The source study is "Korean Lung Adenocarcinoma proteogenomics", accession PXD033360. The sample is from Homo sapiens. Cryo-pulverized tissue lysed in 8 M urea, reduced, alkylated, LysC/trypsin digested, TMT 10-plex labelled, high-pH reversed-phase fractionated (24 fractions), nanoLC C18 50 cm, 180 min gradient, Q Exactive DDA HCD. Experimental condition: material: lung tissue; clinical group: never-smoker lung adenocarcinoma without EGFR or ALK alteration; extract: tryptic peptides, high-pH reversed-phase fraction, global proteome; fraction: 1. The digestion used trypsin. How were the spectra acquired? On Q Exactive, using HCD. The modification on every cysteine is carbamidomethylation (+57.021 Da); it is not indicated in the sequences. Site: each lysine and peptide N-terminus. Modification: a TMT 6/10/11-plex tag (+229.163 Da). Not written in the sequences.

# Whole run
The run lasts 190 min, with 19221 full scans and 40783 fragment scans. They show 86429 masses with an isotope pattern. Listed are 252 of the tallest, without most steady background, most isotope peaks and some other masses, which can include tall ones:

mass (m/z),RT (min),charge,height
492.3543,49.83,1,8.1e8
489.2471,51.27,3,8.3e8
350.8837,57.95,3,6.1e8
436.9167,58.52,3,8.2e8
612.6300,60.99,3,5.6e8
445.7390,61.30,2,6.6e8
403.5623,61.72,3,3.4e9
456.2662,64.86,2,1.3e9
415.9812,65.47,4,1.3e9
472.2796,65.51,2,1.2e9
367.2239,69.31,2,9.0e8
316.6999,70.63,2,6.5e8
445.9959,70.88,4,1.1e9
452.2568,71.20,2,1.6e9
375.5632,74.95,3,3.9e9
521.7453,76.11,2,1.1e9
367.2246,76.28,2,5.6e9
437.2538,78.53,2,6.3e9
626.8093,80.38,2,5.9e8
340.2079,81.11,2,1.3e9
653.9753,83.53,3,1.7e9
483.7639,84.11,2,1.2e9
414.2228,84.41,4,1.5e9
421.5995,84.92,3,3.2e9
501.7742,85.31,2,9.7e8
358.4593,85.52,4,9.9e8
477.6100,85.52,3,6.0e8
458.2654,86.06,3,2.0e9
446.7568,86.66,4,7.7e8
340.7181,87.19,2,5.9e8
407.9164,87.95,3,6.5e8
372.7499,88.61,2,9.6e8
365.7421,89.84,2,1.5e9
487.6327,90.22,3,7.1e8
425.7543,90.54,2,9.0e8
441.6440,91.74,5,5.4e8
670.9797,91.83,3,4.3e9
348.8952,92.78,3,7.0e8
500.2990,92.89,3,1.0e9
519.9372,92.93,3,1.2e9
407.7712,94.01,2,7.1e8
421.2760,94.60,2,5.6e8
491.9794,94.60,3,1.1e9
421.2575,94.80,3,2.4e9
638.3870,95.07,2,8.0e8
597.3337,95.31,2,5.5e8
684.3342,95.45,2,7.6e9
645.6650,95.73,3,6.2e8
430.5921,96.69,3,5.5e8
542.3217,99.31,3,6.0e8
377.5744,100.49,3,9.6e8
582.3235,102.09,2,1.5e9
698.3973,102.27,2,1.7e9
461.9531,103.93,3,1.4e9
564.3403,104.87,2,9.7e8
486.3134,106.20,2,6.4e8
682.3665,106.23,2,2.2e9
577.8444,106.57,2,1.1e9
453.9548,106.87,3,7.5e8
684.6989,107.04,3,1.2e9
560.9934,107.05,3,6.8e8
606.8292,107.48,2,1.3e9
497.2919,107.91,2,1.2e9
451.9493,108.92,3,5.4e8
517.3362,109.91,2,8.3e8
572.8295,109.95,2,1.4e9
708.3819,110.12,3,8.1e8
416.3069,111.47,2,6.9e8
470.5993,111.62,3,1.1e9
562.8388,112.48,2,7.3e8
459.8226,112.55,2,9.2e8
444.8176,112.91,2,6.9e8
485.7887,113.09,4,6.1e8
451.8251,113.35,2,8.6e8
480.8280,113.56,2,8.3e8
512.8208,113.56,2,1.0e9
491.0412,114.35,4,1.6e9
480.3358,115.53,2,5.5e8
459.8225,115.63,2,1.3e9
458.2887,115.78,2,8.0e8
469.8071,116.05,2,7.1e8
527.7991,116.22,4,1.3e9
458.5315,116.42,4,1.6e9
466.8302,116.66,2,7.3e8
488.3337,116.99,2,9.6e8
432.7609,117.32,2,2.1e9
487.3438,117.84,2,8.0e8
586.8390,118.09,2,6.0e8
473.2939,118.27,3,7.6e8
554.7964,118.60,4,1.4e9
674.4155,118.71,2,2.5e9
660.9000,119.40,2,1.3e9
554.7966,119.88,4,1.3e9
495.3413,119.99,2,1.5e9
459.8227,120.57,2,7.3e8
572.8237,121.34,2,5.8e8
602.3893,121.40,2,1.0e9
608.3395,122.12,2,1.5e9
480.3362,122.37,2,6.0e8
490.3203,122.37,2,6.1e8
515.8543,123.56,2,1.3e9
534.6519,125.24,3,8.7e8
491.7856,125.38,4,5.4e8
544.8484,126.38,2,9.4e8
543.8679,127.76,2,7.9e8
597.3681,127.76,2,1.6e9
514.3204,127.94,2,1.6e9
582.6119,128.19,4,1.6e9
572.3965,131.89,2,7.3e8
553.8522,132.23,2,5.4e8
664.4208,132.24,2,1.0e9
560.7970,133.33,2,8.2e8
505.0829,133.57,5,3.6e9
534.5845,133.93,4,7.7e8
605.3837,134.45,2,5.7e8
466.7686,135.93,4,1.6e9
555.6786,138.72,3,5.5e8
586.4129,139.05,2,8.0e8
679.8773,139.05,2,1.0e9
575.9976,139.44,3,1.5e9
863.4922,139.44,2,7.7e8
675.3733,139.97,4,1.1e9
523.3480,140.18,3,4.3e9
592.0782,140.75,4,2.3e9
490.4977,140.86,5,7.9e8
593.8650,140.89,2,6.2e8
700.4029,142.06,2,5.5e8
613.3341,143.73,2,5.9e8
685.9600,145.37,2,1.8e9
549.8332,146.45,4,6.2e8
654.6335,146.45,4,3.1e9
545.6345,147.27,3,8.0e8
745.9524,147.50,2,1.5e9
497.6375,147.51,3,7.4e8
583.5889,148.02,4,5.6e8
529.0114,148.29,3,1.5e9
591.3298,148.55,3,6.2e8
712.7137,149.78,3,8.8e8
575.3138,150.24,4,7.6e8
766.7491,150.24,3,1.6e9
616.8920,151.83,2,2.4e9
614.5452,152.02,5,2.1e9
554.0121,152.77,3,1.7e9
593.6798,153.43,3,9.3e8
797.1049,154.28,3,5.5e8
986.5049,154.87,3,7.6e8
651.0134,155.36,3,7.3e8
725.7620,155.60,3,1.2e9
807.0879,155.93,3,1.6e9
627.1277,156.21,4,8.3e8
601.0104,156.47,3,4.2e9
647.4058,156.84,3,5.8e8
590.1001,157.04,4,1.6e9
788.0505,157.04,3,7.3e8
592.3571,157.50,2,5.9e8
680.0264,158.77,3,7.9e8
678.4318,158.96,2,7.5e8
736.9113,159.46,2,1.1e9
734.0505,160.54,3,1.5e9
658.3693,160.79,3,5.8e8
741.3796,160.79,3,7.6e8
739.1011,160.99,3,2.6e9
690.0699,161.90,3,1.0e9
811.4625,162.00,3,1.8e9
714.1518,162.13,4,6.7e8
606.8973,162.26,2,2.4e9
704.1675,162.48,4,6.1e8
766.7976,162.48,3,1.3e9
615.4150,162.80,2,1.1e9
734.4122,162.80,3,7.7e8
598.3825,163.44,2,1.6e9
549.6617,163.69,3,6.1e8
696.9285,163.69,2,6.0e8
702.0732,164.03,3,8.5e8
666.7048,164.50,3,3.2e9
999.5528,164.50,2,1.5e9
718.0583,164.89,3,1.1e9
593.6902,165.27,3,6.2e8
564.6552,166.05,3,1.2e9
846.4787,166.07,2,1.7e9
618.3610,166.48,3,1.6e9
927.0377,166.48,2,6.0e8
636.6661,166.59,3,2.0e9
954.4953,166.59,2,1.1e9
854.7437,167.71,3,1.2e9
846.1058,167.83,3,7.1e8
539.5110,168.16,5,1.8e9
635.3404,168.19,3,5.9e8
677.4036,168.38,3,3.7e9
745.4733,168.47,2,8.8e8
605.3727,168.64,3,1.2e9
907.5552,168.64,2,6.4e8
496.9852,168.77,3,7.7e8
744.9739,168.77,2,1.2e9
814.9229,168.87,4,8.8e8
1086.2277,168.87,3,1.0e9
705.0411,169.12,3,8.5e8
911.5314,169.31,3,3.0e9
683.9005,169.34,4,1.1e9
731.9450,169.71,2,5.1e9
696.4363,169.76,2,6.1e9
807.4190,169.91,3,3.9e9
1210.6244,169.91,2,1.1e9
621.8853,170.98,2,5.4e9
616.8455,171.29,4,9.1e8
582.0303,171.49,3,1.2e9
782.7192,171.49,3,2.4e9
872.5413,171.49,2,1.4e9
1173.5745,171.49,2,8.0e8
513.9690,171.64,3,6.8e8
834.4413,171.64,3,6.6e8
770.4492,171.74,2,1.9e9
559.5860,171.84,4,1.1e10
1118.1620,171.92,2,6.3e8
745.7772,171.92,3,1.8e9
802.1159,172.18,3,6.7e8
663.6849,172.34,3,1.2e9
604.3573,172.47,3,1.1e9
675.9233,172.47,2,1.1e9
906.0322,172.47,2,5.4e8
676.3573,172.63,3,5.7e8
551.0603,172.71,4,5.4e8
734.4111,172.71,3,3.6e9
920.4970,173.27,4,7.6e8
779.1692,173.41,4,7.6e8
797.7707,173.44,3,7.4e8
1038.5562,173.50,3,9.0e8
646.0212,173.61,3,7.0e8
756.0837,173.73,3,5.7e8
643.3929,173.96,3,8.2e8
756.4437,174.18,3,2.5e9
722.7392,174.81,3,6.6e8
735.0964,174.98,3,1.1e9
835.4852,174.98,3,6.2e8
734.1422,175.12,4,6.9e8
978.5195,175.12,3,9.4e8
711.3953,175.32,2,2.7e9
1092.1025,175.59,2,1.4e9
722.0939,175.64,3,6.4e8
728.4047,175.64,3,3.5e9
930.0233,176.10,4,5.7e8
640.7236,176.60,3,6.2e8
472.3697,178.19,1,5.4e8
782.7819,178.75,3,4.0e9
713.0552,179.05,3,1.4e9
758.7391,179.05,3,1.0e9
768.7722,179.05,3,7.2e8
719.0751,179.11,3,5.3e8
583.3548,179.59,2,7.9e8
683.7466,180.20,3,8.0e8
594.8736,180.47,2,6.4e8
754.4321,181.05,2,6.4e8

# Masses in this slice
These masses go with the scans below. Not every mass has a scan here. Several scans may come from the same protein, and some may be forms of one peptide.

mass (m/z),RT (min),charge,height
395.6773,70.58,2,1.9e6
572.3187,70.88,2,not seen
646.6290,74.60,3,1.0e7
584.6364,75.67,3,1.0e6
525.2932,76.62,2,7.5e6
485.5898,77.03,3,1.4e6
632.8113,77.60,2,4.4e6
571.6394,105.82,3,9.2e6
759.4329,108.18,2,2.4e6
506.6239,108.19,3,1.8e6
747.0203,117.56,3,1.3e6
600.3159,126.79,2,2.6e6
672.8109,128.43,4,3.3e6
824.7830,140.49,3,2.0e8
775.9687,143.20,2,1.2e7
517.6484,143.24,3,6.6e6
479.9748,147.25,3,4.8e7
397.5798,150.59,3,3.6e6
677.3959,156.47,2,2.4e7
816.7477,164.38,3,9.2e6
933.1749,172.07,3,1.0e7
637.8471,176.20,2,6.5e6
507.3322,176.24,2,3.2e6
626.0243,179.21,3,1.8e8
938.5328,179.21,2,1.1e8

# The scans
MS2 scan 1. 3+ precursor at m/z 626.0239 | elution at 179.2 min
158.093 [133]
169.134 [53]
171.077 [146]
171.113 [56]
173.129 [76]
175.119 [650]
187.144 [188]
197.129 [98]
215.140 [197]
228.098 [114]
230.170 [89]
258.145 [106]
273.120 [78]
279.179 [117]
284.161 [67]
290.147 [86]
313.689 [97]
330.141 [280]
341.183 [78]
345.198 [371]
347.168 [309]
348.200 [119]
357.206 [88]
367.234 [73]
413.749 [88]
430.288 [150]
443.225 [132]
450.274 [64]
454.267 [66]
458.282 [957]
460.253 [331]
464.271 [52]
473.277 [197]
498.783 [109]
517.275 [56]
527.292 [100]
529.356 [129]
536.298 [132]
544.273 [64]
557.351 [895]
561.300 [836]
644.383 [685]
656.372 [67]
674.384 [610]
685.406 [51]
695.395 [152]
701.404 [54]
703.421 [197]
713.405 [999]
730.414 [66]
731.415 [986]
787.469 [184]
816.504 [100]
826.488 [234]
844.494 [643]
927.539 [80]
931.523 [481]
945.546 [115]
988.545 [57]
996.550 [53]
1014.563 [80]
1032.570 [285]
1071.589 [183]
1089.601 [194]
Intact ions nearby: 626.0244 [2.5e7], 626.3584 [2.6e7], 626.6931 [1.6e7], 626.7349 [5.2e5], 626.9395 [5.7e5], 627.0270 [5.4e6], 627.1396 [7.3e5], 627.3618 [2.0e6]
Plausible peptides:
1) DLVSSLTSGLLTIGDR	almost certain
Peaks accounted for: y1-NH3 at 158.093; internal GL at 171.113; y1 at 175.119; internal LT-CO at 187.144; internal LT-H2O at 197.129; internal LT at 215.140; whole tag at 230.170; internal SGL at 258.145; y2-NH3 at 273.120; y2 at 290.147; y3-NH3 at 330.141; b1 at 345.198; y3 at 347.168; a2 at 430.288; y4-NH3 at 443.225; b2 at 458.282; y4 at 460.253; a3 at 529.356; y5-NH3 at 544.273; b3 at 557.351; y5 at 561.300; b4 at 644.383; y6-H2O at 656.372; y6 at 674.384; a5 at 703.421; b5-H2O at 713.405; b5 at 731.415; y7 at 787.469; a6 at 816.504; b6-H2O at 826.488; b6 at 844.494; b7-H2O at 927.539; y9 at 931.523; b7 at 945.546; b8-H2O at 1014.563; b9-H2O at 1071.589; b9 at 1089.601

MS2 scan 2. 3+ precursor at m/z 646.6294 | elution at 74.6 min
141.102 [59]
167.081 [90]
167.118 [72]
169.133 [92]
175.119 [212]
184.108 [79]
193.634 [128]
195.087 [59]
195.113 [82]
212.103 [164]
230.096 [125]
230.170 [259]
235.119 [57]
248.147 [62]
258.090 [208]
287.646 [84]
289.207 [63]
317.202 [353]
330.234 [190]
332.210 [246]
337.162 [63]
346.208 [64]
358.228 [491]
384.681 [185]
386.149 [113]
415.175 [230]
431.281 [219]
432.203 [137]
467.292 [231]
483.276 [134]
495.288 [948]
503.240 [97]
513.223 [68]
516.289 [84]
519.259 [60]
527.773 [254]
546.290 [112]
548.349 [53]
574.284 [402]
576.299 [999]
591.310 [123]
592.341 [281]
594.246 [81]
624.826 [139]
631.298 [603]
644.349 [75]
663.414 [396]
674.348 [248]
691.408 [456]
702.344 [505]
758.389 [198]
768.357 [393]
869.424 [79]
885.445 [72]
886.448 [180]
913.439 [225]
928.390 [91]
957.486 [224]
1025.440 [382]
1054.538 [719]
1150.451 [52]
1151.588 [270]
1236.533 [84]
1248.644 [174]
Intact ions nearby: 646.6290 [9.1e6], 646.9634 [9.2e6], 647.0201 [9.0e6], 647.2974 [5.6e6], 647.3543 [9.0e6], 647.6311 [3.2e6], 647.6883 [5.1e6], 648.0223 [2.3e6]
Plausible peptides:
1) SPCQPNPCHGAAPCR	almost certain
Peaks accounted for: y1 at 175.119; whole tag at 230.170; a1 at 289.207; b1 at 317.202; internal HGAA at 337.162; y7 2+ at 384.681; internal PCQ at 386.149; y3-NH3 at 415.175; y3 at 432.203; y4 at 503.240; y9 2+ at 513.223; a3 at 546.290; b3 at 574.284; internal PCHGAA at 594.246; y6 at 631.298; a4 at 674.348; b4 at 702.344; y7 at 768.357; a6 at 885.445; b6 at 913.439; y8 at 928.390; y9 at 1025.440; y11 at 1236.533
Probably mixed in: QHPVPPPAQNQNQVR (3+, m/z 647.02): b2 at 495.288; y4 at 516.289; b3 at 592.341; y5 at 644.349; b4 at 691.408; y6 at 758.389; y7 at 886.448; y8 at 957.486; y9 at 1054.538; y10 at 1151.588; y11 at 1248.644

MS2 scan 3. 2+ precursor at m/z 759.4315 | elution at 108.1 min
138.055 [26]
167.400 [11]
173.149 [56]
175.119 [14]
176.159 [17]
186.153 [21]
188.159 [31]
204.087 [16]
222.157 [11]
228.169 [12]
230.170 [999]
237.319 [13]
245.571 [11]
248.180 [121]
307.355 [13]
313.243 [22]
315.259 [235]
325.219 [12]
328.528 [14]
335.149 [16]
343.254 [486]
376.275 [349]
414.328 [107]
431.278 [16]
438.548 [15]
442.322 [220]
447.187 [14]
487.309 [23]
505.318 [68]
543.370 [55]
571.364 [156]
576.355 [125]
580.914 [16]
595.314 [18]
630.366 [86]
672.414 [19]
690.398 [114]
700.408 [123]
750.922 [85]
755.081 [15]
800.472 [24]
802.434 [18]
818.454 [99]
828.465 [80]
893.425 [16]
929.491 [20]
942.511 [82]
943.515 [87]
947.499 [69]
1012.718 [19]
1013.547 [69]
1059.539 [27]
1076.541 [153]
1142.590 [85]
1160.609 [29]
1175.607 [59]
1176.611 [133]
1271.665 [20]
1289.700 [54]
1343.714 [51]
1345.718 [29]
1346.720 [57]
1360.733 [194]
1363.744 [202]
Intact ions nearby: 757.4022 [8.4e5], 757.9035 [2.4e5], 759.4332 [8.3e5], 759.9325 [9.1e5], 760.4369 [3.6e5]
Plausible peptides:
1) LVEEQNAEK	almost certain
Peaks accounted for: whole tag at 230.170; a1 at 315.259; b1 at 343.254; y1 at 376.275; a2 at 414.328; b2 at 442.322; y2-H2O at 487.309; y2 at 505.318; a3 at 543.370; b3 at 571.364; y3 at 576.355; a4 at 672.414; y4 at 690.398; b4 at 700.408; precursor-NH3 2+ at 750.922; a5 at 800.472; y5 at 818.454; b5 at 828.465; y6-H2O at 929.491; b6 at 942.511; b6 M+1 at 943.515; y6 at 947.499; b7 at 1013.547; y7 at 1076.541; b8 at 1142.590; y8 at 1175.607

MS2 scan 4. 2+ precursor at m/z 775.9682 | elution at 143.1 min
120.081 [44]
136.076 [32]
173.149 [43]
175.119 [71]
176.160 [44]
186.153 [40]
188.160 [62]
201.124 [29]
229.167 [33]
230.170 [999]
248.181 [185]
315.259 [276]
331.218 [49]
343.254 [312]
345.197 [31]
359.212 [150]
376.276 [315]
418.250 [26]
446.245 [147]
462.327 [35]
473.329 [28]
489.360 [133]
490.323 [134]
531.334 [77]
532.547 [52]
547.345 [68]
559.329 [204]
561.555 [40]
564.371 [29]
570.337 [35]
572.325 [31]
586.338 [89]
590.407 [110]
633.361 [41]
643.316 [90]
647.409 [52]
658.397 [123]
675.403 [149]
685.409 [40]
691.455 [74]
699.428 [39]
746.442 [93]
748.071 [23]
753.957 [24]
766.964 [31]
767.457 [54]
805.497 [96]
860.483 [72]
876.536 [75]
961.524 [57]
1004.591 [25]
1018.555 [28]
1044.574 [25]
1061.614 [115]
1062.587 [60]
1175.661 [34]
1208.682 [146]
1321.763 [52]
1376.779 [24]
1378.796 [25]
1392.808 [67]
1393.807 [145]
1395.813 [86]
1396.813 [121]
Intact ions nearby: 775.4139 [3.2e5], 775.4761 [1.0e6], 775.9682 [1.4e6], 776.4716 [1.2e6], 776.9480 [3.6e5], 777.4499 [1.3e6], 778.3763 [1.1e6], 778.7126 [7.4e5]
Plausible peptides:
1) IFGQANTTLK	almost certain
Peaks accounted for: imm. F at 120.081; whole tag at 230.170; a1 at 315.259; b1 at 343.254; y1 at 376.276; a2 at 462.327; y2 at 489.360; b2 at 490.323; b3 at 547.345; y3 at 590.407; a4 at 647.409; b4 at 675.403; y4 at 691.455; b5 at 746.442; precursor-H2O 2+ at 766.964; precursor-NH3 2+ at 767.457; y5 at 805.497; b6 at 860.483; y6 at 876.536; b7 at 961.524; y7 at 1004.591; b8-H2O at 1044.574; y8 at 1061.614; b8 at 1062.587; b9 at 1175.661; y9 at 1208.682

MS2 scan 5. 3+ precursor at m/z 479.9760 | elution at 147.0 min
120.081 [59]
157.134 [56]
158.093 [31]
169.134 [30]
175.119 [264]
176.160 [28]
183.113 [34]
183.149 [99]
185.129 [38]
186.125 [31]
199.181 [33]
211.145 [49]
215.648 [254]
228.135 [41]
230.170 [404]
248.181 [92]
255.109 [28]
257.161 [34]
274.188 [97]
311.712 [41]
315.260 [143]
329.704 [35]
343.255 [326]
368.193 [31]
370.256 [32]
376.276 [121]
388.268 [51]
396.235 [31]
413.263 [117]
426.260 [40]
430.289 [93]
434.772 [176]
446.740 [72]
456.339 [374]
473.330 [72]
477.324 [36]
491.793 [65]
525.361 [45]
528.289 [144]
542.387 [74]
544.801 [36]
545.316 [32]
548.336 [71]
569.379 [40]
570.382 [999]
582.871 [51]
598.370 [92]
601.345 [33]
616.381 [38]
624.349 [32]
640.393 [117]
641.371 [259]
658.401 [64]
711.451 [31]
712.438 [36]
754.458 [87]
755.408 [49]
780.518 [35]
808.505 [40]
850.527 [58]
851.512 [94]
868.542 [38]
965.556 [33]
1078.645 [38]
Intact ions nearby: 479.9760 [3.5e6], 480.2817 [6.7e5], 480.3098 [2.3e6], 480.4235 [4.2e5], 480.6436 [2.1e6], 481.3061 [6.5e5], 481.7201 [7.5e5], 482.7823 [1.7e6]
Plausible peptides:
1) ILNPLLDRVR	almost certain
Peaks accounted for: y1-NH3 at 158.093; y1 at 175.119; internal PL-CO at 183.149; internal PL at 211.145; y3 2+ at 215.648; internal LN at 228.135; whole tag at 230.170; y2-NH3 at 257.161; y2 at 274.188; a1 at 315.260; y5 2+ at 329.704; b1 at 343.255; y3-NH3 at 413.263; y7-NH3 2+ at 426.260; y3 at 430.289; y7 2+ at 434.772; b2 at 456.339; y8 2+ at 491.793; y4-NH3 at 528.289; a3 at 542.387; y4 at 545.316; y9 2+ at 548.336; b3 at 570.382; b8 2+ at 582.871; y5-H2O at 640.393; y5-NH3 at 641.371; y5 at 658.401; y6-NH3 at 754.458; b5 at 780.518; y7-H2O at 850.527; y7-NH3 at 851.512; y7 at 868.542; y8-NH3 at 965.556; y9-NH3 at 1078.645

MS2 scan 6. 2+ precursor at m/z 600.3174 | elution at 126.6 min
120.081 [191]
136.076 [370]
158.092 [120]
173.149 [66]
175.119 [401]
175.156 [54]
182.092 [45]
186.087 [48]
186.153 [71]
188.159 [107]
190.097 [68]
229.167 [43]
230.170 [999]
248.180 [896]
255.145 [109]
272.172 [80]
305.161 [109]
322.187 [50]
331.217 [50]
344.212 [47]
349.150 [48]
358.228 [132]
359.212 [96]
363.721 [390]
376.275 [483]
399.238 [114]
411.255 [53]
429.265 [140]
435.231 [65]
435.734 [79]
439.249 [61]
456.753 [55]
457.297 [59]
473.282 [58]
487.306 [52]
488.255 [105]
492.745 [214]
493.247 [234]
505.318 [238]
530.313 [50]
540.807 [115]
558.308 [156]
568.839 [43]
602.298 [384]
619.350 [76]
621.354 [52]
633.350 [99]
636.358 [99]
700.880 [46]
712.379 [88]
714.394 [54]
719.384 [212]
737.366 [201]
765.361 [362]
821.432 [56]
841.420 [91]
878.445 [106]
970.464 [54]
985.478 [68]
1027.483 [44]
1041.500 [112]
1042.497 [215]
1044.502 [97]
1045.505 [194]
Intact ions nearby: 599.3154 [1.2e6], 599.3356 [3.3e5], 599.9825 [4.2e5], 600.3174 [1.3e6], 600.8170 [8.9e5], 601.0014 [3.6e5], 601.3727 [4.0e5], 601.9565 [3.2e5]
Plausible peptides:
1) EENYIFR	almost certain
Peaks accounted for: imm. F at 120.081; imm. Y at 136.076; y1-NH3 at 158.092; y1 at 175.119; whole tag at 230.170; y2-NH3 at 305.161; y2 at 322.187; a1 at 331.217; b1 at 359.212; b2 at 488.255; b3 at 602.298; y5 at 712.379; a4 at 737.366; b4 at 765.361; y6 at 841.420; b5 at 878.445

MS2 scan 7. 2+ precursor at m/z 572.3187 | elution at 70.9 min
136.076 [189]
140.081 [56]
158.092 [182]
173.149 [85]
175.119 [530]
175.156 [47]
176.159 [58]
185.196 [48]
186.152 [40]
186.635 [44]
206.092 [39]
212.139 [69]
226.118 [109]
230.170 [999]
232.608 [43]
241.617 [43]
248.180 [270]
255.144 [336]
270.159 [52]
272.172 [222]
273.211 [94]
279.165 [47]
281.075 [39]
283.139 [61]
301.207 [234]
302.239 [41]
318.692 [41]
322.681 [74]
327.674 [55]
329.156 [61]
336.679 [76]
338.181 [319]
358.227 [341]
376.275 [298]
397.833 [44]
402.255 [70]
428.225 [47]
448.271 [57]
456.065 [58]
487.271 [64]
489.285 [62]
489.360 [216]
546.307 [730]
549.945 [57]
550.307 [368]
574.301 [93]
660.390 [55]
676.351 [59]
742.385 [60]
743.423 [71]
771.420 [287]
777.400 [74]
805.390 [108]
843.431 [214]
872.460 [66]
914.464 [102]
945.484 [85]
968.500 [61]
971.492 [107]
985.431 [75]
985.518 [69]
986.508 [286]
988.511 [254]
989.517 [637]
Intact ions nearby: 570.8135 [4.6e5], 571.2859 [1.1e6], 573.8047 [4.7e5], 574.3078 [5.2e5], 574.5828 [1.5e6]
Plausible peptides:
1) ATSGPQTPR	almost certain
Peaks accounted for: y1-NH3 at 158.092; y1 at 175.119; whole tag at 230.170; y2-NH3 at 255.144; y2 at 272.172; a1 at 273.211; internal GPQ at 283.139; b1 at 301.207; b2 at 402.255; b3 at 489.285; b4 at 546.307; y7 at 742.385; a6 at 743.423; b6 at 771.420; y8 at 843.431; b7 at 872.460

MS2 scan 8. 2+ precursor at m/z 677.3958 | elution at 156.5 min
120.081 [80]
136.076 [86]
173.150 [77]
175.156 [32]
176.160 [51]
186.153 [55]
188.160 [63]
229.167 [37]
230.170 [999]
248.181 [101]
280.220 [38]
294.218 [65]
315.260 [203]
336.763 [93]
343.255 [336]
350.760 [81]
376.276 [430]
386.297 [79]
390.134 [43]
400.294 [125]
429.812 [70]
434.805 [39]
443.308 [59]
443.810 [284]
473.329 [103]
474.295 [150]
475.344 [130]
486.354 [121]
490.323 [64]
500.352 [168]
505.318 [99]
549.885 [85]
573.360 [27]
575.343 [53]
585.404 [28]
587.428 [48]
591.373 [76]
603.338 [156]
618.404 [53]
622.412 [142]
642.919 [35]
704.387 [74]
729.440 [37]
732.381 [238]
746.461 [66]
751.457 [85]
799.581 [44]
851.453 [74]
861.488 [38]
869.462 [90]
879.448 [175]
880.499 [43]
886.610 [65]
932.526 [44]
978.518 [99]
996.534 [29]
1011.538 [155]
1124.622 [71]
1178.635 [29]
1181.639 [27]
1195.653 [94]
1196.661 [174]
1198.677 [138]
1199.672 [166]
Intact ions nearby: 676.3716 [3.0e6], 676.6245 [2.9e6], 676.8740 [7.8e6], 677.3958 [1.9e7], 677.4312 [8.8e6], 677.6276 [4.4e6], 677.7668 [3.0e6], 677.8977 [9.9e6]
Plausible peptides:
1) LMEEFVK	almost certain
Peaks accounted for: imm. F at 120.081; whole tag at 230.170; a1 at 315.260; b1 at 343.255; y1 at 376.276; internal MEE at 390.134; b2 at 474.295; y2 at 475.344; a3 at 575.343; b3 at 603.338; y3 at 622.412; a4 at 704.387; b4 at 732.381; y4 at 751.457; a5 at 851.453; b5 at 879.448; y5 at 880.499; b6 at 978.518; y6 at 1011.538

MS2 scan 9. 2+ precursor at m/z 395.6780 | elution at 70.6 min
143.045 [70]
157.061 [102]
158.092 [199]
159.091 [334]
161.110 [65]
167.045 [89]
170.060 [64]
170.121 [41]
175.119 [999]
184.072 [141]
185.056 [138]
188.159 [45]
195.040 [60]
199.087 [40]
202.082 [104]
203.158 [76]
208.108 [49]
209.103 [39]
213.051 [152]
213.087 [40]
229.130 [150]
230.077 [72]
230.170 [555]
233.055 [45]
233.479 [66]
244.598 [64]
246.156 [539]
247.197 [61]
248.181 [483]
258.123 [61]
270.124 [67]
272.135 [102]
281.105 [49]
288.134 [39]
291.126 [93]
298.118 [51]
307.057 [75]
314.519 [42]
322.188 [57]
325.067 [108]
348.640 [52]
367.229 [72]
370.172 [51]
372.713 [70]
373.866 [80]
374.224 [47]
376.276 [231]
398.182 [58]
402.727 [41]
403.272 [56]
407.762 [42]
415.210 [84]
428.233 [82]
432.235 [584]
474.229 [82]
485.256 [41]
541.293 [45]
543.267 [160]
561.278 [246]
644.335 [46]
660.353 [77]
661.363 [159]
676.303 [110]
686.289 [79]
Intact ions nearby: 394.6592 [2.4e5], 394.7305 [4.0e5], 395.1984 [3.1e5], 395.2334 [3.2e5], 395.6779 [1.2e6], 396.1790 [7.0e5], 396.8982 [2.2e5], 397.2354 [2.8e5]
Plausible peptides: unassigned

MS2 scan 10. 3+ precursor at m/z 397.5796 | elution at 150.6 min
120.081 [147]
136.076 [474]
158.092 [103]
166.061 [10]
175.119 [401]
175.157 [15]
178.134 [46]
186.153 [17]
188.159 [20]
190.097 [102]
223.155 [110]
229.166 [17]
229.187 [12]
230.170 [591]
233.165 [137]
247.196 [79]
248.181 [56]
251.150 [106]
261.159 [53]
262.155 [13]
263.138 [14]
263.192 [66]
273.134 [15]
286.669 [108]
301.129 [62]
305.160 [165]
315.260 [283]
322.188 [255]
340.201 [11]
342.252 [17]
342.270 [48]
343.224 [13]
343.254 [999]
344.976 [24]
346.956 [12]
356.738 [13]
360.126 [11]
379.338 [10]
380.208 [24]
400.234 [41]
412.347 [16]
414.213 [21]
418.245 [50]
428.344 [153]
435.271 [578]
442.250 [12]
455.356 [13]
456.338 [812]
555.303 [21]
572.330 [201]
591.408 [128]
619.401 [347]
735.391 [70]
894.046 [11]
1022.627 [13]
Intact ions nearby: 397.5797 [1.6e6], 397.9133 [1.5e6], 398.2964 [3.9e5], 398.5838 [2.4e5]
Plausible peptides:
1) LLYHLFR	almost certain
Peaks accounted for: imm. F at 120.081; imm. Y at 136.076; y1-NH3 at 158.092; y1 at 175.119; internal HL-CO at 223.155; whole tag at 230.170; internal LF-CO at 233.165; internal HL at 251.150; internal LF at 261.159; internal YH-CO at 273.134; y4 2+ at 286.669; internal YH at 301.129; y2-NH3 at 305.160; a1 at 315.260; y2 at 322.188; b1 at 343.254; internal LYH at 414.213; y3-NH3 at 418.245; a2 at 428.344; y3 at 435.271; b2 at 456.338; y4-NH3 at 555.303; y4 at 572.330; a3 at 591.408; b3 at 619.401; y5 at 735.391

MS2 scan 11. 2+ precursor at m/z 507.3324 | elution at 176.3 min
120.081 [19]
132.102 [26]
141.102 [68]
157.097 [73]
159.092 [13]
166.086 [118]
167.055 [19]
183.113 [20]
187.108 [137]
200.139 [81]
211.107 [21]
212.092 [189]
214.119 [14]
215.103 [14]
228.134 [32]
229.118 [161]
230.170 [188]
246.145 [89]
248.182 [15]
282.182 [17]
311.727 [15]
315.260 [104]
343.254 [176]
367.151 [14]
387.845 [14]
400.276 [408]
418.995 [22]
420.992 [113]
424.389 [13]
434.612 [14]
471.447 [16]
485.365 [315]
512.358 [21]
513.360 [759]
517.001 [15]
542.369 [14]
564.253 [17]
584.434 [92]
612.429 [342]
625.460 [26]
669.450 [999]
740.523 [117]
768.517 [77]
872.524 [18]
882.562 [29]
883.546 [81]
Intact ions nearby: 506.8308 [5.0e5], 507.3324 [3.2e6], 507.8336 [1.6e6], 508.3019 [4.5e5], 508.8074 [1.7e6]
Plausible peptides:
1) LGLVGVNL	almost certain
Peaks accounted for: y1 at 132.102; internal VG at 157.097; internal VN at 214.119; y2-H2O at 228.134; y2-NH3 at 229.118; whole tag at 230.170; y2 at 246.145; a1 at 315.260; b1 at 343.254; b2 at 400.276; a3 at 485.365; b3 at 513.360; a4 at 584.434; b4 at 612.429; b5 at 669.450; a6 at 740.523; b6 at 768.517; b7 at 882.562

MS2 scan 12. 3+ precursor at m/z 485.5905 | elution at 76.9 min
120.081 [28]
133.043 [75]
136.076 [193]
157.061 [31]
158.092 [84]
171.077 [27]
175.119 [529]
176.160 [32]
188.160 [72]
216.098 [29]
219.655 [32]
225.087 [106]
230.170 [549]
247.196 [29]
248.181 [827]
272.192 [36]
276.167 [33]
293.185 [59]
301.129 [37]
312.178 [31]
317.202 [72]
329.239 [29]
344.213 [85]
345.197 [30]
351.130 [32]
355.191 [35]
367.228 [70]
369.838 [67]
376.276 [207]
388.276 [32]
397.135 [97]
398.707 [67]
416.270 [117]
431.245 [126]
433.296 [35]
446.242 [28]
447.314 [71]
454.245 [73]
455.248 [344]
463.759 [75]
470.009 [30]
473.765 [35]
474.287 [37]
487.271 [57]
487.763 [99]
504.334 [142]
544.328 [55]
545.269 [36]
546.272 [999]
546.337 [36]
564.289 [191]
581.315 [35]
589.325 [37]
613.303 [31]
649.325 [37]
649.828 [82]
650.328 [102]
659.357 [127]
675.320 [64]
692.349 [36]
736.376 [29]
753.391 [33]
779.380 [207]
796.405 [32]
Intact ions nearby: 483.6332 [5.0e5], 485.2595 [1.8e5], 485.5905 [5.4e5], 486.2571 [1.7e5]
Plausible peptides:
1) NSDISQSYRR	almost certain
Peaks accounted for: imm. Y at 136.076; y1-NH3 at 158.092; y1 at 175.119; internal SQ at 216.098; whole tag at 230.170; b1 at 344.213; y5 2+ at 355.191; y6 2+ at 398.707; b2 at 431.245; y7-H2O 2+ at 446.242; y7 2+ at 455.248; b3 at 546.272; y4-NH3 at 564.289; y4 at 581.315; b4 at 659.357; y5-NH3 at 692.349; y6-NH3 at 779.380; y6 at 796.405

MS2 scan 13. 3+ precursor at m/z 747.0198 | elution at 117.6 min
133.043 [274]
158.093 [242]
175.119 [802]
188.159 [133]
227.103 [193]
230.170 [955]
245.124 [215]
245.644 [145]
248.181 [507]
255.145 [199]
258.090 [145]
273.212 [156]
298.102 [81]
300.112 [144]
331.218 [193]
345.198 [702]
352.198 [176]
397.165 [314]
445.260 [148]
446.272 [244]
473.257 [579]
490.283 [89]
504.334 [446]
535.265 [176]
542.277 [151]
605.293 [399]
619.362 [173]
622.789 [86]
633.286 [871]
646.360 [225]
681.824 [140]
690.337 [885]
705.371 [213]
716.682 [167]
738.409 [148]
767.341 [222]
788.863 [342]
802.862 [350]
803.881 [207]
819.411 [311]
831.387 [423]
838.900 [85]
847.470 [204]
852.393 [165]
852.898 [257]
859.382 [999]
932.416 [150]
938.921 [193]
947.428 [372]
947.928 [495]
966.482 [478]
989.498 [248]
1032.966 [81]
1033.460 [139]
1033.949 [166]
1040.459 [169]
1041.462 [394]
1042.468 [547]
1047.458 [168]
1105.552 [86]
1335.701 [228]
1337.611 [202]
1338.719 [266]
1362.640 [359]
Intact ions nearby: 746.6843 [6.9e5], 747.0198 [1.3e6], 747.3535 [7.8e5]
Plausible peptides:
1) DQCPEPCRFNAVCLSR at M+1	almost certain
Peaks accounted for: imm. C(cam) at 133.043; y1-NH3 at 158.093; y1 at 175.119; internal PE at 227.103; whole tag at 230.170; y2-NH3 at 245.124; internal CP at 258.090; b1 at 345.198; a2 at 445.260; b2 at 473.257; y4 at 535.265; a3 at 605.293; b3 at 633.286; y11-NH3 2+ at 681.824; y11 2+ at 690.337; y6 at 705.371; b10 2+ at 767.341; b11 2+ at 802.862; y7 at 819.411; a5 at 831.387; b12 2+ at 852.393; b12 2+ M+1 at 852.898; b5 at 859.382; b13 2+ at 932.416; y15-NH3 2+ at 938.921; y15 2+ at 947.428; y15 2+ M+1 at 947.928; y8 at 966.482; y9-NH3 at 1105.552; y11-NH3 at 1362.640

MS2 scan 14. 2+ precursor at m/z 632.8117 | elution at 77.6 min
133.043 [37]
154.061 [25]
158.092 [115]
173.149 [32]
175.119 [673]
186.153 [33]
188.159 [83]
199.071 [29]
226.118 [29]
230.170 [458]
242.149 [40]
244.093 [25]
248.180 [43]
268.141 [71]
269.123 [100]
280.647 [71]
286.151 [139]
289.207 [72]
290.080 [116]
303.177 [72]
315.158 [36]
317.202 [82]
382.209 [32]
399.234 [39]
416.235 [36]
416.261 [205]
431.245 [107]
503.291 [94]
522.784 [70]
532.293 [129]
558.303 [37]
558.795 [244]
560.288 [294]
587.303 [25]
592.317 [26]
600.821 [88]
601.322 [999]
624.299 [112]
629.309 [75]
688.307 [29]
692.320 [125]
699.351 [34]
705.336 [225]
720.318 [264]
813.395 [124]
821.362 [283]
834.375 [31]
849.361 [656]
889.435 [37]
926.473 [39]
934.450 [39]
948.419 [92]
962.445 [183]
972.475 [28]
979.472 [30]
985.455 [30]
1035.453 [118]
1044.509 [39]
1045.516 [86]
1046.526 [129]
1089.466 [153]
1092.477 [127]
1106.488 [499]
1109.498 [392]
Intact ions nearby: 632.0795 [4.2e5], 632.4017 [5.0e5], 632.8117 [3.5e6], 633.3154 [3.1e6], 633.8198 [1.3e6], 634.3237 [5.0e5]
Plausible peptides:
1) SNECELQR	almost certain
Peaks accounted for: imm. C(cam) at 133.043; y1-NH3 at 158.092; y1 at 175.119; whole tag at 230.170; internal LQ at 242.149; internal NE at 244.093; y2-NH3 at 286.151; a1 at 289.207; internal EC at 290.080; y2 at 303.177; b1 at 317.202; y3-NH3 at 399.234; y3 at 416.261; b2 at 431.245; a3 at 532.293; b3 at 560.288; precursor-NH3 2+ at 624.299; y5-NH3 at 688.307; a4 at 692.320; y5 at 705.336; b4 at 720.318; a5 at 821.362; y6 at 834.375; b5 at 849.361; a6 at 934.450; y7 at 948.419; b6 at 962.445

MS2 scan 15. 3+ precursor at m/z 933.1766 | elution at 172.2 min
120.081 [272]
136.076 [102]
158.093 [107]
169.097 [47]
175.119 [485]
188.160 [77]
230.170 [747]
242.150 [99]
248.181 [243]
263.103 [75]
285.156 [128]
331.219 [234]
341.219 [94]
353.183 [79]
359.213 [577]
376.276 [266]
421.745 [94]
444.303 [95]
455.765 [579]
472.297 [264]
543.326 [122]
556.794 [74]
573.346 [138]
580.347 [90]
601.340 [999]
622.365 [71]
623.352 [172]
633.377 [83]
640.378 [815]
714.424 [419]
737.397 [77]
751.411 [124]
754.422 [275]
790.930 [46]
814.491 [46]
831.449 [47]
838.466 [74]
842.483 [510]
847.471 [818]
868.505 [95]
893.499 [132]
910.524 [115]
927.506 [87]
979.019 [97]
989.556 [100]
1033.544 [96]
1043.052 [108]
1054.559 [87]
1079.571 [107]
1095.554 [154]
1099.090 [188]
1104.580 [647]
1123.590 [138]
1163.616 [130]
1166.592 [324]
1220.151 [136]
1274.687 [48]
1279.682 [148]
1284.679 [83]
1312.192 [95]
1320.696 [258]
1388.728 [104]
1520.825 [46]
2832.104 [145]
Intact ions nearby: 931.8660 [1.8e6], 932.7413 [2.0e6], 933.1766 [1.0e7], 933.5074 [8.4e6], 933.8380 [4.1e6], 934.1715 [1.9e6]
Plausible peptides:
1) ELELQFDLGNLLASDRNPPTGLR	almost certain
Peaks accounted for: imm. F at 120.081; y1-NH3 at 158.093; y1 at 175.119; whole tag at 230.170; internal LQ at 242.150; internal FD at 263.103; internal LGN at 285.156; a1 at 331.219; internal NLL at 341.219; internal PPTG at 353.183; b1 at 359.213; a2 at 444.303; y8 2+ at 455.765; b2 at 472.297; y5 at 543.326; y10 2+ at 556.794; a3 at 573.346; b3 at 601.340; y6-H2O at 622.365; y6-NH3 at 623.352; y6 at 640.378; b4 at 714.424; y7-NH3 at 737.397; y7 at 754.422; y15 2+ at 790.930; a5 at 814.491; y16-H2O 2+ at 838.466; b5 at 842.483; y16 2+ at 847.471; y8-NH3 at 893.499; y8 at 910.524; precursor-NH3 3+ at 927.506; b6 at 989.556; y19-H2O 2+ at 1033.544; b17 2+ at 1079.571; y10-NH3 at 1095.554; y20 2+ at 1099.090; b7 at 1104.580; y21 2+ at 1163.616; y11-NH3 at 1166.592; y22 2+ at 1220.151; b9 at 1274.687; y12-NH3 at 1279.682; b22 2+ at 1312.192; b10 at 1388.728

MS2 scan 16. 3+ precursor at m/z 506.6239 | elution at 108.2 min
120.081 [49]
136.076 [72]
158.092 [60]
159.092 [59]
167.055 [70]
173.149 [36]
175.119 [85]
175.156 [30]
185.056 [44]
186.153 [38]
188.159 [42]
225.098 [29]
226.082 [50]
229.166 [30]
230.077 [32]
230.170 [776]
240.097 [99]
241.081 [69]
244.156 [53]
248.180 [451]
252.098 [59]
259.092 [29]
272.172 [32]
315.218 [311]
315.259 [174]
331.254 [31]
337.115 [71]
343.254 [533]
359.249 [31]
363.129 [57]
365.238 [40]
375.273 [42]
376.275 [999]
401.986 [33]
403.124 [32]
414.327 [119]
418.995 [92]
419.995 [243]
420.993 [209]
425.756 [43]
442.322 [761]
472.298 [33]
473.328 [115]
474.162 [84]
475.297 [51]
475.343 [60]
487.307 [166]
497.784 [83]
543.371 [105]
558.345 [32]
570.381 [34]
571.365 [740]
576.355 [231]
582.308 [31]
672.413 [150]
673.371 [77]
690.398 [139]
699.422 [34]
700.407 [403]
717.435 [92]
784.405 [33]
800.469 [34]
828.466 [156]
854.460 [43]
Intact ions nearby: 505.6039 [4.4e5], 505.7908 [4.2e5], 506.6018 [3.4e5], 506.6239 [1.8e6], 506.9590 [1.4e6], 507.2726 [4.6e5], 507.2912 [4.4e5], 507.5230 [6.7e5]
Same neutral mass as scan 3, at another charge and at about the same time. Shared peaks include that scan's b1, b2, b3, b4, b5, y1, y3 and y4.
Plausible peptides:
1) LVEEQNAEK	almost certain
Peaks accounted for: whole tag at 230.170; internal EE-H2O at 241.081; y2-H2O 2+ at 244.156; internal EE at 259.092; a1 at 315.259; b1 at 343.254; y1-NH3 at 359.249; y1 at 376.275; a2 at 414.327; b2 at 442.322; y2-H2O at 487.307; a3 at 543.371; y3-H2O at 558.345; b3 at 571.365; y3 at 576.355; a4 at 672.413; y4-NH3 at 673.371; y4 at 690.398; b4 at 700.407; a5 at 800.469; b5 at 828.466

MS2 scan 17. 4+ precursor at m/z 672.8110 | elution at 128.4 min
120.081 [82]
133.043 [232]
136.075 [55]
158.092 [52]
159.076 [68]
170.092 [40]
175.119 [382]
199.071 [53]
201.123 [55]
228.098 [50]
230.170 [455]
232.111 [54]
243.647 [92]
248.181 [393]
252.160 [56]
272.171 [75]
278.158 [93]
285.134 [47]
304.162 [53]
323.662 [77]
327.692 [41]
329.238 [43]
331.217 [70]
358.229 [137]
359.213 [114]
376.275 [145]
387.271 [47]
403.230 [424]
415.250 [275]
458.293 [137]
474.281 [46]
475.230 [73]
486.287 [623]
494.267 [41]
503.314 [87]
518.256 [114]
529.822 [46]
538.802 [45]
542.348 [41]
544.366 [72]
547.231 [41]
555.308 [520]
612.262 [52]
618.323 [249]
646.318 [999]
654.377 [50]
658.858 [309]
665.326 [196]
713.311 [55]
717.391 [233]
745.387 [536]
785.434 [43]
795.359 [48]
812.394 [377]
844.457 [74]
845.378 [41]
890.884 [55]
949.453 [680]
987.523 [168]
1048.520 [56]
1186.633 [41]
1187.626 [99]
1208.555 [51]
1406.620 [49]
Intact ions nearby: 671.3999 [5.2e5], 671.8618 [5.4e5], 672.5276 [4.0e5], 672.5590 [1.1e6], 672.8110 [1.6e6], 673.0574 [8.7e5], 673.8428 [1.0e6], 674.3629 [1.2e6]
Plausible peptides:
1) QGACVVTGSEDM(+15.99)CVHFFDVER	highly likely
Peaks accounted for: imm. F at 120.081; imm. C(cam) at 133.043; y1-NH3 at 158.092; internal TG at 159.076; y1 at 175.119; internal VT at 201.123; whole tag at 230.170; internal HF at 285.134; y2 at 304.162; b1 at 358.229; y3 at 403.230; b2 at 415.250; a3 at 458.293; y7 2+ at 475.230; b3 at 486.287; y4 at 518.256; internal HFFD at 547.231; a4 at 618.323; b4 at 646.318; y5 at 665.326; a5 at 717.391; b5 at 745.387; y6 at 812.394; b6 at 844.457; y7 at 949.453; y8 at 1048.520; y9 at 1208.555; y11-CH4SO at 1406.620

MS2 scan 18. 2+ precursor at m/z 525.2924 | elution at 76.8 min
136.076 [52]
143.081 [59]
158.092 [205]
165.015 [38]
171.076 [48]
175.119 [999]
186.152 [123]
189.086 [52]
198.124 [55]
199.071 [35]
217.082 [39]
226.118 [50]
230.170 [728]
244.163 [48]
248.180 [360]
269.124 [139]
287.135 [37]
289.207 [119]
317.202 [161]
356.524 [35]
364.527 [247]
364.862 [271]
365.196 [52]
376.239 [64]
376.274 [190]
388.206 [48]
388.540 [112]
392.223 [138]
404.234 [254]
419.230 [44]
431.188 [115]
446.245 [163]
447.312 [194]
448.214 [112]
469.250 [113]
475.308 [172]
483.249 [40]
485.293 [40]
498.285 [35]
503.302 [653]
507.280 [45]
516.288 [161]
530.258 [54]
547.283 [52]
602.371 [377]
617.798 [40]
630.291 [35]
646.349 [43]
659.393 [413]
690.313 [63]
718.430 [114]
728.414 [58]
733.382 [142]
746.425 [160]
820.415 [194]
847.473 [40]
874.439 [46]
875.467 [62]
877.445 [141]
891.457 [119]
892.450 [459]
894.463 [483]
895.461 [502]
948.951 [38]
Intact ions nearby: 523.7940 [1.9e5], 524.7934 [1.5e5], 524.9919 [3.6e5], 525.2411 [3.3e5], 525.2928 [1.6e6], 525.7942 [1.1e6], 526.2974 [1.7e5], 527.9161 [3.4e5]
Plausible peptides:
1) SSVVGSER	almost certain
Peaks accounted for: y1-NH3 at 158.092; y1 at 175.119; internal SE-CO at 189.086; internal SE-H2O at 199.071; internal SE at 217.082; whole tag at 230.170; y2-NH3 at 287.135; a1 at 289.207; b1 at 317.202; a2 at 376.239; b2 at 404.234; y4-NH3 at 431.188; y4 at 448.214; a3 at 475.308; b3-H2O at 485.293; b3 at 503.302; precursor-H2O 2+ at 516.288; y5-NH3 at 530.258; y5 at 547.283; b4 at 602.371; y6 at 646.349; b5 at 659.393; a6 at 718.430; b6-H2O at 728.414; y7 at 733.382; b6 at 746.425; a7 at 847.473; b7 at 875.467

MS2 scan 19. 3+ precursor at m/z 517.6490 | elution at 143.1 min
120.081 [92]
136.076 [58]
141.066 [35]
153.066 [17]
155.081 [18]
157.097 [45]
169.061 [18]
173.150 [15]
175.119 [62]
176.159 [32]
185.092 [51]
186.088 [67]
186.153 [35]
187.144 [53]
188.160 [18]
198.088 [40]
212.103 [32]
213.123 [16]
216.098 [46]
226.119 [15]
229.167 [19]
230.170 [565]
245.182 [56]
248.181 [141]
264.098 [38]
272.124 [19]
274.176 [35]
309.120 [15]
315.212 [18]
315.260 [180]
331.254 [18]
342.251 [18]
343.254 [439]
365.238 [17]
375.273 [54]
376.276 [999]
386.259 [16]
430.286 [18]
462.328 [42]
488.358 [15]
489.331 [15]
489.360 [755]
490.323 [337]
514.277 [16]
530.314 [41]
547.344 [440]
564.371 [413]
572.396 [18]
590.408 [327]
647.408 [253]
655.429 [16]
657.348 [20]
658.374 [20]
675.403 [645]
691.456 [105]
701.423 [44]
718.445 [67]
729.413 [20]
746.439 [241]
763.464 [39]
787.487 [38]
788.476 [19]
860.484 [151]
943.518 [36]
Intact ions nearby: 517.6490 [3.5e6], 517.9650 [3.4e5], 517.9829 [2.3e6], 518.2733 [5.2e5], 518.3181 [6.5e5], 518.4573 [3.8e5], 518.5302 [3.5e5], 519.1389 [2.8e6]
Same neutral mass as scan 4, in a different charge state and at about the same time. The peaks in common include scan 4's b3, b4, b5, b6, y1, y2, y3 and y4.
Plausible peptides:
1) IFGQANTTLK	almost certain
Peaks accounted for: imm. F at 120.081; internal GQ at 186.088; internal NT-H2O at 198.088; internal NT at 216.098; whole tag at 230.170; y2 2+ at 245.182; a1 at 315.260; b1 at 343.254; y1 at 376.276; a2 at 462.328; y2 at 489.360; b2 at 490.323; b3 at 547.344; y3-H2O at 572.396; y3 at 590.408; a4 at 647.408; b4-NH3 at 658.374; b4 at 675.403; y4 at 691.456; a5 at 718.445; b5-NH3 at 729.413; b5 at 746.439; y5-H2O at 787.487; y5-NH3 at 788.476; b6 at 860.484; b7-H2O at 943.518

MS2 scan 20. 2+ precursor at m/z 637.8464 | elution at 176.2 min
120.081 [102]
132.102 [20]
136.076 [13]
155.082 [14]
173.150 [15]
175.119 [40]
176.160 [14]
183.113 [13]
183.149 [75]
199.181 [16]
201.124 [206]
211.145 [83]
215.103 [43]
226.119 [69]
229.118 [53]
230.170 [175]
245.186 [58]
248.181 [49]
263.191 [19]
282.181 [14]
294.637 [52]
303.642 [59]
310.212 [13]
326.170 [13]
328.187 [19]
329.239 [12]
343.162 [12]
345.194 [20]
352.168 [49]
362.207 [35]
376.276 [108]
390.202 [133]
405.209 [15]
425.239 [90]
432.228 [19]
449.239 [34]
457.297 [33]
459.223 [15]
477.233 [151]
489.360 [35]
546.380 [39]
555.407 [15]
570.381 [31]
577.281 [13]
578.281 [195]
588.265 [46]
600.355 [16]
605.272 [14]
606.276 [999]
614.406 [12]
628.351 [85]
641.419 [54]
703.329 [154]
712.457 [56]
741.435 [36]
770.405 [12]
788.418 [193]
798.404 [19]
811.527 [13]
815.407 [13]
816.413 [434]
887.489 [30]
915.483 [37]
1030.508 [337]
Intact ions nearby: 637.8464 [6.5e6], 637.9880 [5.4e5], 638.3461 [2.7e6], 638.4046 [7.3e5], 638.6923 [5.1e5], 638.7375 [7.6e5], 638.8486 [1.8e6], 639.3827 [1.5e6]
Plausible peptides:
1) CSEPLVDLI	almost certain
Peaks accounted for: y1 at 132.102; internal PL-CO at 183.149; internal DL-CO at 201.124; internal PL at 211.145; internal VD at 215.103; internal DL at 229.118; whole tag at 230.170; y2 at 245.186; internal PLV at 310.212; internal LVD at 328.187; a1 at 362.207; b1 at 390.202; internal PLVD at 425.239; a2 at 449.239; b2-H2O at 459.223; b2 at 477.233; a3 at 578.281; b3-H2O at 588.265; b3 at 606.276; b4 at 703.329; a5 at 788.418; b5-H2O at 798.404; b5 at 816.413; a6 at 887.489; b6 at 915.483; b7 at 1030.508

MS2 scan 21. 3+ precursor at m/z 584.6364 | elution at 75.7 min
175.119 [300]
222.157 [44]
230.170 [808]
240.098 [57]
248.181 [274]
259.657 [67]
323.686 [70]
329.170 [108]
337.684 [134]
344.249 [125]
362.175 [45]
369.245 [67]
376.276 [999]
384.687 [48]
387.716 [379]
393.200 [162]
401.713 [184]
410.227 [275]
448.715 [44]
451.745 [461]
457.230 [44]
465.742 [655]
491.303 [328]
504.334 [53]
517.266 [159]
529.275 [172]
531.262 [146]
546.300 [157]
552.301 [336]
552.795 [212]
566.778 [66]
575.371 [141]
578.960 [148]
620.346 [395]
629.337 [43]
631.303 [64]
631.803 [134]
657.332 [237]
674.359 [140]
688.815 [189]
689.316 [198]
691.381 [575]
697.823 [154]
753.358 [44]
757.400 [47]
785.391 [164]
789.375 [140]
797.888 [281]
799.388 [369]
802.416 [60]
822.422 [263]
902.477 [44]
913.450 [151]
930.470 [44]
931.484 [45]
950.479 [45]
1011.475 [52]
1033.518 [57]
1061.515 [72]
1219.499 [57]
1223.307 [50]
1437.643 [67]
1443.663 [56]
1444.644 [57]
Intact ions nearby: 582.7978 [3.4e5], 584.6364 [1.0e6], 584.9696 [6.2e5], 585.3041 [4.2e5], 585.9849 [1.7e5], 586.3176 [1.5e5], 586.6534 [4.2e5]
Plausible peptides:
1) RCQQQMAEDK	almost certain
Peaks accounted for: whole tag at 230.170; b3-NH3 2+ at 329.170; b3 2+ at 337.684; y1 at 376.276; b4-NH3 2+ at 393.200; b4 2+ at 401.713; b5-NH3 2+ at 457.230; b5 2+ at 465.742; y2 at 491.303; b2-NH3 at 529.275; b6 2+ at 531.262; b2 at 546.300; b7 2+ at 566.778; precursor-NH3 3+ at 578.960; y3 at 620.346; b8 2+ at 631.303; b3-NH3 at 657.332; b3 at 674.359; b9 2+ at 688.815; b9 2+ M+1 at 689.316; y4 at 691.381; b4-NH3 at 785.391; b4 at 802.416; y5 at 822.422; a5 at 902.477; b5-NH3 at 913.450; b5 at 930.470; y6 at 950.479; a6 at 1033.518; b6 at 1061.515

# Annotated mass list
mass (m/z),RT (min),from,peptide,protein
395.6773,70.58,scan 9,unknown,-
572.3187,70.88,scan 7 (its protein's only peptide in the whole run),ATSGPQTPR,RAB44 (rests on one peptide)
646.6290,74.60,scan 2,SPCQPNPCHGAAPCR,AGRN
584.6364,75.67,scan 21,RCQQQMAEDK,IKBKG
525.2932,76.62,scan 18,SSVVGSER,IKBKG
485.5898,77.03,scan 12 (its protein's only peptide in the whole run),NSDISQSYRR,MTSS1 (rests on one peptide)
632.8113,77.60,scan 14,SNECELQR,AGRN
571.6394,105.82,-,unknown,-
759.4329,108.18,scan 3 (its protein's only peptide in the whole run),LVEEQNAEK,DNAJC21 (rests on one peptide)
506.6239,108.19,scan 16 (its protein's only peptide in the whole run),LVEEQNAEK,DNAJC21 (rests on one peptide)
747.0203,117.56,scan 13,DQCPEPCRFNAVCLSR at M+1,AGRN
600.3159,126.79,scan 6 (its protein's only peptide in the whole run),EENYIFR,MARS2 (rests on one peptide)
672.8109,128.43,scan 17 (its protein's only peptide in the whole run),QGACVVTGSEDM(+15.99)CVHFFDVER,WDR13 (rests on one peptide)
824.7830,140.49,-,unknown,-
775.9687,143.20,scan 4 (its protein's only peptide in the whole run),IFGQANTTLK,ACSL1 (rests on one peptide)
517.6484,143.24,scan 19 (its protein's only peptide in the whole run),IFGQANTTLK,ACSL1 (rests on one peptide)
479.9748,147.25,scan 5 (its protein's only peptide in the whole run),ILNPLLDRVR,PKP3 (rests on one peptide)
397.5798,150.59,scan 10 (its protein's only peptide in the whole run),LLYHLFR,LTN1 (rests on one peptide)
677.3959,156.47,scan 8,LMEEFVK,LMCD1
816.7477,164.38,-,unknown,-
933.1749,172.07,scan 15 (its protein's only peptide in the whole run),ELELQFDLGNLLASDRNPPTGLR,RRS1 (rests on one peptide)
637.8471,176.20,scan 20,CSEPLVDLI,LMCD1
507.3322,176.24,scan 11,LGLVGVNL,ACLY
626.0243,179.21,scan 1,DLVSSLTSGLLTIGDR,ACLY
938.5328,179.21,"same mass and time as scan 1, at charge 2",DLVSSLTSGLLTIGDR,ACLY

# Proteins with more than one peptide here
- Scans 1 and 11: 2 peptides of ATP-citrate synthase (ACLY, P53396). These scans cover residues 69-76 and 919-934 of its 1101 residues.
- Scans 2, 13 and 14: 3 peptides of Agrin (AGRN, O00468). These scans cover residues 218-225, 393-408 and 1590-1604 of its 2068 residues.
- Scans 8 and 20: 2 peptides of LIM and cysteine-rich domains protein 1 (LMCD1, Q9NZU5). These scans cover residues 181-187 and 278-286 of its 365 residues.
- Scans 18 and 21: 2 peptides of NF-kappa-B essential modulator (IKBKG, Q9Y6K9). These scans cover residues 130-139 and 247-254 of its 419 residues.